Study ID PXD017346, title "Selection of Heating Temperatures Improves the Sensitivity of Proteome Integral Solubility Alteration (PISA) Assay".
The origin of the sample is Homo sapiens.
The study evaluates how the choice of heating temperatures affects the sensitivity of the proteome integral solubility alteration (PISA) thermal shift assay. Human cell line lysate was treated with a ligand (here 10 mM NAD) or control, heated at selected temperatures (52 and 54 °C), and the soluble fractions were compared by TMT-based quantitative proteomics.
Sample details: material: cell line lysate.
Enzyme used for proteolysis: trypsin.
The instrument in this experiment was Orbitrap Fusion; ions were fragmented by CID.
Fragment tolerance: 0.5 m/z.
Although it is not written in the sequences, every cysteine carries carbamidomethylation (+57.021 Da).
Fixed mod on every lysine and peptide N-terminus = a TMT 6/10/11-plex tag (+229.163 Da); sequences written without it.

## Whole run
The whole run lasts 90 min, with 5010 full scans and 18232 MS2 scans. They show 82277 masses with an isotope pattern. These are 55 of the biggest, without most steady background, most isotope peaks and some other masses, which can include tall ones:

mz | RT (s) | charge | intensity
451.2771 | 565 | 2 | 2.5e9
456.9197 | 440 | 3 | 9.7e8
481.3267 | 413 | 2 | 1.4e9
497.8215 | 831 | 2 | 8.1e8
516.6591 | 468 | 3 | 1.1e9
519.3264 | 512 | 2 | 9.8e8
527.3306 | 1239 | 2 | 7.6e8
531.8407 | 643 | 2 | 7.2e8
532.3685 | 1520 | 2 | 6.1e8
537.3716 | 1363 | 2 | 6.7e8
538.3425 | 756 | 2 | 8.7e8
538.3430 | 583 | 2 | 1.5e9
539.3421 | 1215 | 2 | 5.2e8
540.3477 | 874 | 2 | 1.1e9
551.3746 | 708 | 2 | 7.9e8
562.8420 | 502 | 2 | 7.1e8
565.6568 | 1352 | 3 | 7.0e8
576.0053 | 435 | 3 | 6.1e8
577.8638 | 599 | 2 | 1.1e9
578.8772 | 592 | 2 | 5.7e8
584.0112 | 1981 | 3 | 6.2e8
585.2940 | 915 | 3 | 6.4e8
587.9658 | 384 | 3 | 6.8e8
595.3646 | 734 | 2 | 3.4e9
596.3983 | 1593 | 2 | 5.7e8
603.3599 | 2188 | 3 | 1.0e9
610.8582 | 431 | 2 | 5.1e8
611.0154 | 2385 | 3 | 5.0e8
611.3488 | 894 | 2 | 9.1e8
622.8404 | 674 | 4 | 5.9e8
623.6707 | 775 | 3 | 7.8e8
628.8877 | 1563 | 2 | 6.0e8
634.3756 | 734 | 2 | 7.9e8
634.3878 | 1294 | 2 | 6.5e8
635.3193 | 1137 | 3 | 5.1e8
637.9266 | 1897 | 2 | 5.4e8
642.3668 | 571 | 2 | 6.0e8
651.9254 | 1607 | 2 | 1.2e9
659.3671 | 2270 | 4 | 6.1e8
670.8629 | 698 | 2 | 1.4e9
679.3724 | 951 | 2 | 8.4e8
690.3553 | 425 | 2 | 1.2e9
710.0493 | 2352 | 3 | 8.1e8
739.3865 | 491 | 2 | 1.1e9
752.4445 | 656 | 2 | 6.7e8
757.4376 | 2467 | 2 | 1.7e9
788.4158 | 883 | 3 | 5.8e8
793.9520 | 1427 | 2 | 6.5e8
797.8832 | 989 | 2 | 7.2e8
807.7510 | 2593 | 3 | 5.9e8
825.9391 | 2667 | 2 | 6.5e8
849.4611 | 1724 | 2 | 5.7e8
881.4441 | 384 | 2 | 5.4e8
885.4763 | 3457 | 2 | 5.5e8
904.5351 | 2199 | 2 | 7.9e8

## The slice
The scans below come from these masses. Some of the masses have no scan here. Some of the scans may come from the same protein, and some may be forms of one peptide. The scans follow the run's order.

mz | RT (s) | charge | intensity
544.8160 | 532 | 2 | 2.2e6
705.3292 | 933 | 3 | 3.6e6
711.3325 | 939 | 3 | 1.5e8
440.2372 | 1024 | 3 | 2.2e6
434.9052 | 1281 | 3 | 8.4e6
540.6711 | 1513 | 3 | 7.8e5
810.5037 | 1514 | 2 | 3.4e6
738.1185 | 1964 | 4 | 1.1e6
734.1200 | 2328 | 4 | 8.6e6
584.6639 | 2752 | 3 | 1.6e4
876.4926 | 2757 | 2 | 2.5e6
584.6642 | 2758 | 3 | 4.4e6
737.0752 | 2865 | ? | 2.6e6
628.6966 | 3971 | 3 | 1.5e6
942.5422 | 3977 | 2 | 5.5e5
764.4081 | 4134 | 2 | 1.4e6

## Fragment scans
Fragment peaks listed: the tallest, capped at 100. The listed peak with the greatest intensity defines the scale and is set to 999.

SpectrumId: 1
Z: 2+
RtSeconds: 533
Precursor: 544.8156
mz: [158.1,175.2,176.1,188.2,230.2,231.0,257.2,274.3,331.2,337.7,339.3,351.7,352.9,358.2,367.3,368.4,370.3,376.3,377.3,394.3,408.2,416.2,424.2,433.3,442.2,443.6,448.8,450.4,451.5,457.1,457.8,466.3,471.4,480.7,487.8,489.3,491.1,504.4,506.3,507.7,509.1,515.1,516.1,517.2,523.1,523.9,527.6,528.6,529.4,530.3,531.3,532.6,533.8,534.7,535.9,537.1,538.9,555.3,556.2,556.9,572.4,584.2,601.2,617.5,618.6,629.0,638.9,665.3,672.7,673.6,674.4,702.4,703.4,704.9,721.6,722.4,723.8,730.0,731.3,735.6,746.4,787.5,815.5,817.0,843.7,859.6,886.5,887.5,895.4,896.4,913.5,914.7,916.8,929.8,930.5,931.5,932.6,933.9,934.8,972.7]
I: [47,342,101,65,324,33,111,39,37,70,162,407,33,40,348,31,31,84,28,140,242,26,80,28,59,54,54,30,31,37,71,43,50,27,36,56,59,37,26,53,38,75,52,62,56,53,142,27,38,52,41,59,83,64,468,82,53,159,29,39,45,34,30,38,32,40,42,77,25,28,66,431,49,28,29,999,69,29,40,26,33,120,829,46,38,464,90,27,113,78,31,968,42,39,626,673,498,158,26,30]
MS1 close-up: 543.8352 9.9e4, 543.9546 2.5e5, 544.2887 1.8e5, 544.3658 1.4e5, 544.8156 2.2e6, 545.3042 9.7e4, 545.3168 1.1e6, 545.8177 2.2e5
Identified fragments:
mz,ion
175.2,y1 +R
274.3,y2 +V
665.3,y5 +MFL
722.4,y6 +G
367.3,b1 +H
424.2,b2 +G
555.3,b3 +M
702.4,b4 +F
351.7,b4^2
815.5,b5 +L
408.2,b5^2
914.7,b6 +V
158.1,y1-NH3
257.2,y2-NH3
370.3,y3-NH3
339.3,a1
787.5,a5
535.9,precursor-H2O^2
368.4,b1 13C
556.2,b3 13C
703.4,b4 13C
Proposed peptides:
* HGMFLVR | probable, 95%
From: Crk-like protein (CRKL, P46109)

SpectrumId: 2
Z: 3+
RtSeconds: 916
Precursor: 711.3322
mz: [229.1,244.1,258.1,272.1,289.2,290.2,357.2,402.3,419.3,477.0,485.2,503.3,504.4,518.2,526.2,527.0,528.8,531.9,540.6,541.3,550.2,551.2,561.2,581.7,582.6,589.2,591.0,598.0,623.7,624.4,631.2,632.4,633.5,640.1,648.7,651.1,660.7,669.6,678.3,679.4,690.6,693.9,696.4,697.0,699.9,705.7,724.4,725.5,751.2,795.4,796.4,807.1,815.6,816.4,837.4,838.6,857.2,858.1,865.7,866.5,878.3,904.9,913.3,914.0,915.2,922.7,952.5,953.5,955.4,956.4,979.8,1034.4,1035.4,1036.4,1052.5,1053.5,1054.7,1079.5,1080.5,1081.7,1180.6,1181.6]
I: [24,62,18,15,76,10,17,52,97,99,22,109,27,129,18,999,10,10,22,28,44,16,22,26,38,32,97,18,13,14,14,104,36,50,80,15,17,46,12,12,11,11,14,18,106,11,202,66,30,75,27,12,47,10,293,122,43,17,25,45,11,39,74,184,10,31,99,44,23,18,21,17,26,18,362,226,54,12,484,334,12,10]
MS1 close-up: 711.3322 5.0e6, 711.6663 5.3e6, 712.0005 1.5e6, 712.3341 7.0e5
Identified fragments:
mz,ion
289.2,y2 +NR
402.3,y3 +I
503.3,y4 +T
632.4,y5 +E
795.4,y6 +Y
955.4,y7 +C
1052.5,y8 +P
527.0,y8^2
591.0,y9^2 +Q
561.2,b3 +TDD
724.4,b4 +Y
837.4,b5 +L
419.3,b5^2
952.5,b6 +D
477.0,b6^2
1080.5,b7 +Q
589.2,b8^2 +P
815.6,b11^2 +CYE
518.2,y8-NH3^2 or y8-H2O^2
504.4,y4 13C
633.5,y5 13C
725.5,b4 13C
796.4,y6 13C
953.5,b6 13C
1053.5,y8 13C
Proposed peptides:
* TDDYLDQPCYETINR | confident, 99%
From: Rab GDP dissociation inhibitor beta (GDI2, P50395)

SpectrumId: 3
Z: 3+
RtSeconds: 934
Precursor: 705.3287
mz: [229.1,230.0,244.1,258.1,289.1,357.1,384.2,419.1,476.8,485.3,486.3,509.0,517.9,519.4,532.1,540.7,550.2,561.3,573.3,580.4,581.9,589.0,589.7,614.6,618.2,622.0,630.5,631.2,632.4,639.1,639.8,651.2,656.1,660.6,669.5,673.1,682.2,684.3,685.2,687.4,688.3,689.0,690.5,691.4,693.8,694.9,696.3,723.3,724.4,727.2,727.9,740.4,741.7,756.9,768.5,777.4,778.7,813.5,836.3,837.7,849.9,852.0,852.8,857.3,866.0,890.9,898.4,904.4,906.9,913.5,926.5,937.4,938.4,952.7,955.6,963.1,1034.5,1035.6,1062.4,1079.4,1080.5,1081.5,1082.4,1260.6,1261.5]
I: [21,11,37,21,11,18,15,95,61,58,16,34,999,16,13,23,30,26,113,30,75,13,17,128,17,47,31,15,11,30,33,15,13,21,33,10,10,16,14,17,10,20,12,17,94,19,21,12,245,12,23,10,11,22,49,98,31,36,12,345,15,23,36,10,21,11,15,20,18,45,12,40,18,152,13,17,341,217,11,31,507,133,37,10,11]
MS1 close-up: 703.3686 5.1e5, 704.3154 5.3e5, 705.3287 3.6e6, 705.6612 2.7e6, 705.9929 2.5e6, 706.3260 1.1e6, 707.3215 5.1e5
Identified fragments: -
Proposed peptides: not identified

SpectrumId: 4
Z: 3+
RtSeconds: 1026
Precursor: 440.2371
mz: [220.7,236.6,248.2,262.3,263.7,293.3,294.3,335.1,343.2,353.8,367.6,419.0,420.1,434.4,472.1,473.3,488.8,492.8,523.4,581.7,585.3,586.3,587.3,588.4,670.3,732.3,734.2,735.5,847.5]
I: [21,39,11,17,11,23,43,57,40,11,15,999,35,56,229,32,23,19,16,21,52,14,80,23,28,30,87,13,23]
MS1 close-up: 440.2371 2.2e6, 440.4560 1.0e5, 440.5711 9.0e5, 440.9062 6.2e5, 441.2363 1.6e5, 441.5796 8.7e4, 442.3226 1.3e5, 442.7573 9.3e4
Identified fragments:
mz,ion
335.1,y2 +CR
472.1,y3 +H
236.6,y3^2
585.3,y4 +L
293.3,y4^2
732.3,y5 +F
488.8,y7^2 +PM[Oxidation]
343.2,b1 +L
587.3,b3 +PM[Oxidation]
734.2,b4 +F
847.5,b5 +L
434.4,precursor-H2O^3
473.3,y3 13C
586.3,y4 13C
588.4,b3 13C
Proposed peptides:
* LPM[Oxidation]FLHCR | confident, 99%
From: Deoxyribonuclease TATDN1 (TATDN1, Q6P1N9)

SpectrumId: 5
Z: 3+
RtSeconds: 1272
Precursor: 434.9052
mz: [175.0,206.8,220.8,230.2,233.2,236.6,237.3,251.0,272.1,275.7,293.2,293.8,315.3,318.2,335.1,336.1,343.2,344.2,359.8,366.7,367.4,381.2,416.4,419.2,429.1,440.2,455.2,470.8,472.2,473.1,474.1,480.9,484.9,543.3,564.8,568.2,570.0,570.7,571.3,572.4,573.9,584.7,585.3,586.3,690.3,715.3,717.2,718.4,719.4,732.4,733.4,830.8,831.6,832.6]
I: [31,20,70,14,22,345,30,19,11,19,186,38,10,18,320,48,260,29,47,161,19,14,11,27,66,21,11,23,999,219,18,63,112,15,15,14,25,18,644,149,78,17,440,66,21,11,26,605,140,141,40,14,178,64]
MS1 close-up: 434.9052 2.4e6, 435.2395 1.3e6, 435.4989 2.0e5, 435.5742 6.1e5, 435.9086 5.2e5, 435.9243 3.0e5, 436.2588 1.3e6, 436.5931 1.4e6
Compared with scan 4, the neutral mass is about 16.00 Da lighter. Recurring here: scan 4's b1, y2, y3, y3^2, y4, y4^2 and y5. Shifted by that mass, divided by the ion's charge: scan 4's b3 to 571.3, b4 to 718.4, b5 to 831.6, y7^2 to 480.9.
Identified fragments:
mz,ion
175.0,y1 +R
335.1,y2 +C
472.2,y3 +H
236.6,y3^2
585.3,y4 +L
293.2,y4^2
732.4,y5 +F
366.7,y5^2
480.9,y7^2 +PM
343.2,b1 +L
440.2,b2 +P
571.3,b3 +M
718.4,b4 +F
359.8,b4^2
831.6,b5 +L
484.9,b6^2 +H
473.1,y3 13C
572.4,b3 13C
586.3,y4 13C
719.4,b4 13C
733.4,y5 13C
832.6,b5 13C
Proposed peptides:
* LPMFLHCR | confident, 99%
From: Deoxyribonuclease TATDN1 (TATDN1, Q6P1N9)

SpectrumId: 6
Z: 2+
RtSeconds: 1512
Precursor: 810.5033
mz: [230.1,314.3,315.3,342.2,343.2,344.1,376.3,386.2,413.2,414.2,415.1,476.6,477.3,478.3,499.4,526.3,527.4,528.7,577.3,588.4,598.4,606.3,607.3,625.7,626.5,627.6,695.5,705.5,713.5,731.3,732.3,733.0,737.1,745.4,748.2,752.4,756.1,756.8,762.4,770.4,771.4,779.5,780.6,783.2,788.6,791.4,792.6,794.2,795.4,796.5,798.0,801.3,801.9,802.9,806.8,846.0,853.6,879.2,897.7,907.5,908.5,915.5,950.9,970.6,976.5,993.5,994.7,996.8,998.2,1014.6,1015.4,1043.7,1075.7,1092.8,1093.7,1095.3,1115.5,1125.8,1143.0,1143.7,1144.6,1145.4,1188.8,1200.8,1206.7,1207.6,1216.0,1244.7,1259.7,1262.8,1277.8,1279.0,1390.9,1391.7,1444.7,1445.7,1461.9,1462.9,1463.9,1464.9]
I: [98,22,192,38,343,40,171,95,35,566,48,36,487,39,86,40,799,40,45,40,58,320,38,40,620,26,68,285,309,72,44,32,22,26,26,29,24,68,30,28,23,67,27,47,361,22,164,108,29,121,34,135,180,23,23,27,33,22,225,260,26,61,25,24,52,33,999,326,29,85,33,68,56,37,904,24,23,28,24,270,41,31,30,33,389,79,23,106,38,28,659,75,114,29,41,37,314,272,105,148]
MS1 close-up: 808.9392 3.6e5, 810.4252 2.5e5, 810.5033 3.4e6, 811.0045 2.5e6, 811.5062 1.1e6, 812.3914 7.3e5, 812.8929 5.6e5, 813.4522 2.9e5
Identified fragments:
mz,ion
376.3,y1 +K
477.3,y2 +T
606.3,y3 +E
705.5,y4 +V
907.5,y6 +TT
994.7,y7 +S
1093.7,y8 +V
1206.7,y9 +I
1277.8,y10 +A
343.2,b1 +I
414.2,b2 +A
527.4,b3 +I
626.5,b4 +V
713.5,b5 +S
1014.6,b8 +TTV
1143.7,b9 +E
1244.7,b10 +T
588.4,y3-H2O
976.5,y7-H2O
1075.7,y8-H2O
1188.8,y9-H2O
1259.7,y10-H2O
695.5,b5-H2O
796.5,b6-H2O
897.7,b7-H2O
315.3,a1
386.2,a2
499.4,a3
598.4,a4
801.3,precursor-H2O^2
415.1,b2 13C
478.3,y2 13C
607.3,y3 13C
627.6,b4 13C
908.5,y6 13C
1015.4,b8 13C
1144.6,b9 13C
1207.6,y9 13C
1279.0,y10 13C
Proposed peptides:
* IAIVSTTVETK | confident, 99%
From: Rab GDP dissociation inhibitor beta (GDI2, P50395)

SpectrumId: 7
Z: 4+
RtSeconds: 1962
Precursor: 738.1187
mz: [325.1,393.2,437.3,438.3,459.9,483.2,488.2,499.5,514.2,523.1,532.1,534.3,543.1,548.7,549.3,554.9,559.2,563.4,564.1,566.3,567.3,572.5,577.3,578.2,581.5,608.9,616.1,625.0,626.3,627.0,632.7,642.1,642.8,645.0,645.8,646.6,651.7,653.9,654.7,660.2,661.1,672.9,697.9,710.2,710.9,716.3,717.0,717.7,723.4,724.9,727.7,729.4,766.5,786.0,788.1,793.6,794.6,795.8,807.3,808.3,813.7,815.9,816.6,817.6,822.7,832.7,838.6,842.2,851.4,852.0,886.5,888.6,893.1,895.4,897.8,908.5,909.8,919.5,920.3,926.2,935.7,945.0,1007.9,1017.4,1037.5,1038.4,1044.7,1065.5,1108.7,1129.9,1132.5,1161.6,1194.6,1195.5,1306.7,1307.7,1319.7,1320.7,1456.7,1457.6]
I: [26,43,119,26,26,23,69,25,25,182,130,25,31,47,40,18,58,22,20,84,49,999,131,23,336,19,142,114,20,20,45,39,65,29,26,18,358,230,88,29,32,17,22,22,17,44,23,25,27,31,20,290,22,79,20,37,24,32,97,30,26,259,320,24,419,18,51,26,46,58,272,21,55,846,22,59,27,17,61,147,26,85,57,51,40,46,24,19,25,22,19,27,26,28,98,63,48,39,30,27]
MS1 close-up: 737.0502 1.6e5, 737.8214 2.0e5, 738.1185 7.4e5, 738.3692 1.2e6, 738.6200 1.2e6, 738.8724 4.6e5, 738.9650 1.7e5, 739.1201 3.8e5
Identified fragments:
mz,ion
437.3,y3 +YVR
566.3,y4 +E
793.6,y6 +NL
908.5,y7 +D
1037.5,y8 +E
1306.7,y11 +PTA
653.9,y11^2
815.9,y14^2 +PNL
895.4,y16^2 +SA
393.2,b1 +Y
577.3,b3 +PS
532.1,b8^2
1161.6,b9 +V
581.5,b9^2
625.0,b10^2 +S
1319.7,b11 +A
822.7,b14^2 +PNL
807.3,y14-H2O^2 or y14-NH3^2
438.3,y3 13C
578.2,b3 13C
794.6,y6 13C
1307.7,y11 13C
1320.7,b11 13C
Proposed peptides:
* YPSPPM[Oxidation]GSVSAPNLPTAEDNLEYVR | confident, 99%
From: Crk-like protein (CRKL, P46109)

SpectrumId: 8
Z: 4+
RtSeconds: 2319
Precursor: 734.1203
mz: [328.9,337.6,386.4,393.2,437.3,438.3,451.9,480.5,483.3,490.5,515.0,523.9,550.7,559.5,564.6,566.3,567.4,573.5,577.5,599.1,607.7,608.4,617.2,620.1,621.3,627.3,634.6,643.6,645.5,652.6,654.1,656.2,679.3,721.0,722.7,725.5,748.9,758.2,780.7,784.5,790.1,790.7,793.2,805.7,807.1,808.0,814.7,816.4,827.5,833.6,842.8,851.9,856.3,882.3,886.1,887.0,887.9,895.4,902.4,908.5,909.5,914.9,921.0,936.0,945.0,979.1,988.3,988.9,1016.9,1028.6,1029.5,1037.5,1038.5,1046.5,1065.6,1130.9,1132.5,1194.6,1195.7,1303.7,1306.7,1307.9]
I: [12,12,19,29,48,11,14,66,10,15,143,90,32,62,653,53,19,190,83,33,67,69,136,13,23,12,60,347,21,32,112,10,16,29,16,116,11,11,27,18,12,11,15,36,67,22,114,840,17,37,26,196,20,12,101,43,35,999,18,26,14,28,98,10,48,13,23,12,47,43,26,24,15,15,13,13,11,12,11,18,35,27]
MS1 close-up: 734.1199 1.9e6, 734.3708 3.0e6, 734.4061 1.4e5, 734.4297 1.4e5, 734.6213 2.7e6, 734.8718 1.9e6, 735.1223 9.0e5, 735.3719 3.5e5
Compared with scan 7, the neutral mass is about 15.99 Da lighter. Shared peaks include that scan's y3, y4, y7, y8, y11, y11^2, y14^2 and y16^2. Moved by the same mass, divided by the ion's charge: scan 7's b8^2 to 523.9, b9^2 to 573.5, b10^2 to 617.2, b14^2 to 814.7.
Identified fragments:
mz,ion
437.3,y3 +YVR
566.3,y4 +E
908.5,y7 +DNL
1037.5,y8 +E
1306.7,y11 +PTA
654.1,y11^2
816.4,y14^2 +PNL
851.9,y15^2 +A
895.4,y16^2 +S
988.3,y18^2 +SV
393.2,b1 +Y
577.5,b3 +PS
523.9,b8^2
573.5,b9^2 +V
617.2,b10^2 +S
814.7,b14^2
886.1,y16-H2O^2
1028.6,b8-H2O
438.3,y3 13C
567.4,y4 13C
909.5,y7 13C
1029.5,b8-H2O 13C
1038.5,y8 13C
Proposed peptides:
* YPSPPMGSVSAPNLPTAEDNLEYVR | confident, 99%
From: Crk-like protein (CRKL, P46109)

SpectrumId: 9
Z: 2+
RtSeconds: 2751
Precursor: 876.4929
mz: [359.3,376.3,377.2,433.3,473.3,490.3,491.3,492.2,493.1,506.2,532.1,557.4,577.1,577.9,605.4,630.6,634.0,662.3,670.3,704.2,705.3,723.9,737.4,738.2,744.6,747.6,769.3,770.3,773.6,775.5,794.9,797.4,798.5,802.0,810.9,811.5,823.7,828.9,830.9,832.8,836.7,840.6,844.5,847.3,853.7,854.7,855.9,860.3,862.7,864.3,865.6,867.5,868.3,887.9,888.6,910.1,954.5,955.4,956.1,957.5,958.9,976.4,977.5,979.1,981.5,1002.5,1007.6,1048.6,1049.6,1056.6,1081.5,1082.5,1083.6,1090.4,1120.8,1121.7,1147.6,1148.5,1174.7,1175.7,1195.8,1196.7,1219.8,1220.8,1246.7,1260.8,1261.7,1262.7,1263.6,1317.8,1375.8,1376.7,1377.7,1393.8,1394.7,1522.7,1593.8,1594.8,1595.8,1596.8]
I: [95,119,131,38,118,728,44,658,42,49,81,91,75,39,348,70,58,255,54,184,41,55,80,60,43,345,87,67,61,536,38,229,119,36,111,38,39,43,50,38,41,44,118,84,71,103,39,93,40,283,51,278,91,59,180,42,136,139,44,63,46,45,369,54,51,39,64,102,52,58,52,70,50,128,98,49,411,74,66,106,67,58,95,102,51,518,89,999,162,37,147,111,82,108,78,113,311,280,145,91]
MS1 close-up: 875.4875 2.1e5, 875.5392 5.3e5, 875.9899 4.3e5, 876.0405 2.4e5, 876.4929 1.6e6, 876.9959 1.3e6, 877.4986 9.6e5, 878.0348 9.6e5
Identified fragments:
mz,ion
376.3,y1 +K
490.3,y2 +N
977.5,y6
1147.6,y8 +GI
1260.8,y9 +L
1375.8,y10 +D
377.2,b1 +F
492.2,b2 +D
662.3,b4 +LG
775.5,b5 +I
888.6,b6 +I
1048.6,b7 +C
1262.7,b9 +VD
359.3,y1-NH3
473.3,y2-NH3
605.4,y3 or b3
867.5,precursor-H2O^2
491.3,y2 13C
493.1,b2 13C
1049.6,b7 13C
1148.5,y8 13C
1261.7,y9 13C
1263.6,b9 13C
Proposed peptides:
* FDLGIICVDNK | confident, 99%
From: Endoribonuclease YbeY (YBEY, P58557)

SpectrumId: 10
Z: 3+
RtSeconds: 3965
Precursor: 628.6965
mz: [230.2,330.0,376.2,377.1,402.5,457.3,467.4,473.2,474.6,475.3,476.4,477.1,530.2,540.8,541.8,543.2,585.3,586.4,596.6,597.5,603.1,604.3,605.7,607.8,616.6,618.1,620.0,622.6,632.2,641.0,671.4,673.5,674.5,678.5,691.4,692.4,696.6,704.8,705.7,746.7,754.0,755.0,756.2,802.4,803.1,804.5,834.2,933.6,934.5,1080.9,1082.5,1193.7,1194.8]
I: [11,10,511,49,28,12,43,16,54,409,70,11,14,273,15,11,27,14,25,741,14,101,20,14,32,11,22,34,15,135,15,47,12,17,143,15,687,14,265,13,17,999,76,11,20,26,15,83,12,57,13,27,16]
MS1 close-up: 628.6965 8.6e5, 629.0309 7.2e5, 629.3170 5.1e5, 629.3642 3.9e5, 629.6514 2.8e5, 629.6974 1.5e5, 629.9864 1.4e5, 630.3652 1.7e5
Identified fragments:
mz,ion
376.2,y1 +K
475.3,y2 +V
604.3,y3 +E
691.4,y4 +S
804.5,y5 +L
540.8,b7^2
1193.7,b8 +L
597.5,b8^2
641.0,b9^2 +S
705.7,b10^2 +E
755.0,b11^2 +V
673.5,y4-H2O
696.6,b10-H2O^2
933.6,b6 or y6-H2O
377.1,y1 13C
674.5,y4-H2O 13C
692.4,y4 13C
1194.8,b8 13C
Proposed peptides:
* LVQTMMFLSEVK | confident, 99%
From: CCR4-NOT transcription complex subunit 6 (CNOT6, Q9ULM6)

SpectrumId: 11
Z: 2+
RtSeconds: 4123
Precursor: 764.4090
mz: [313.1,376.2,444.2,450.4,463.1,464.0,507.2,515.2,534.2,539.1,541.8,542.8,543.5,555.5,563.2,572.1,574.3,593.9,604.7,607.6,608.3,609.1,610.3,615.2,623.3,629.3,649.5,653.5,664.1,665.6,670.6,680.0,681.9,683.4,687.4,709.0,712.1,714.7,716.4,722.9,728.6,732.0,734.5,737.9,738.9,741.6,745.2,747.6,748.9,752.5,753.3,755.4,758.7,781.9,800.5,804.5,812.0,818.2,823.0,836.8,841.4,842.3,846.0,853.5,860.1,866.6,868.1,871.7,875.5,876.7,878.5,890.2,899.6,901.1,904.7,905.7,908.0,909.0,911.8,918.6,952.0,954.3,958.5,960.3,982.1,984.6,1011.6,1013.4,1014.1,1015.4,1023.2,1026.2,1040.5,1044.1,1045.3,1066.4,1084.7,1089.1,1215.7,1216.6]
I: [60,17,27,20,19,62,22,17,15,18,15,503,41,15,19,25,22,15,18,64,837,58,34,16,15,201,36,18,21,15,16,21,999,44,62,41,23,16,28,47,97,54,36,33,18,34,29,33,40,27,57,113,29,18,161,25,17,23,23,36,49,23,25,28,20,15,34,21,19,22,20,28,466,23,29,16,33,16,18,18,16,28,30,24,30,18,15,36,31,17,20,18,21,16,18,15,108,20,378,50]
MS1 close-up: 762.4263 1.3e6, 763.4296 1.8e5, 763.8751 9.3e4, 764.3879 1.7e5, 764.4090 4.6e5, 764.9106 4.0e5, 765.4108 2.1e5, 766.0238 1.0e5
Identified fragments:
mz,ion
313.1,y2 +FF
444.2,y3 +M
629.3,y5 +NA
728.6,y6 +V
574.3,b4
687.4,b5 +L
800.5,b6 +L
899.6,b7 +V
1084.7,b9 +NA
1215.7,b10 +M
755.4,precursor-H2O^2
1216.6,b10 13C
Proposed peptides:
* TDGALLVNAMFF | confident, 99%
From: Serpin H1 (SERPINH1, P50454)

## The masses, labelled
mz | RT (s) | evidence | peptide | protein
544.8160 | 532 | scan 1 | HGMFLVR | CRKL
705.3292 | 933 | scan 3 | unknown | -
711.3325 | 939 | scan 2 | TDDYLDQPCYETINR | GDI2
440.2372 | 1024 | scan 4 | LPM[Oxidation]FLHCR | TATDN1
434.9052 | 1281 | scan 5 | LPMFLHCR | TATDN1
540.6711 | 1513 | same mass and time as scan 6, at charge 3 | IAIVSTTVETK | GDI2
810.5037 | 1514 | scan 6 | IAIVSTTVETK | GDI2
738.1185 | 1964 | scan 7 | YPSPPM[Oxidation]GSVSAPNLPTAEDNLEYVR | CRKL
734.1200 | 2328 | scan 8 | YPSPPMGSVSAPNLPTAEDNLEYVR | CRKL
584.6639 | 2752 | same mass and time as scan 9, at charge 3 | FDLGIICVDNK | YBEY
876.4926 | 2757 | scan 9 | FDLGIICVDNK | YBEY
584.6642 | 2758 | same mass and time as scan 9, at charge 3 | FDLGIICVDNK | YBEY
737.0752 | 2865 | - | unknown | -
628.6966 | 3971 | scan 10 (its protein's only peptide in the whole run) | LVQTMMFLSEVK | CNOT6 (rests on one peptide)
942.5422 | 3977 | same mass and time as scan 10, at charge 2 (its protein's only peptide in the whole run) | LVQTMMFLSEVK | CNOT6 (rests on one peptide)
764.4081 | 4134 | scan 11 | TDGALLVNAMFF | SERPINH1

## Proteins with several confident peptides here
- Scans 1, 7 and 8: 2 peptides of Crk-like protein (CRKL, P46109). These scans cover residues 33-39 and 105-129 of its 303 residues.
- Scans 2 and 6: 2 peptides of Rab GDP dissociation inhibitor beta (GDI2, P50395). These scans cover residues 194-208 and 350-360 of its 445 residues.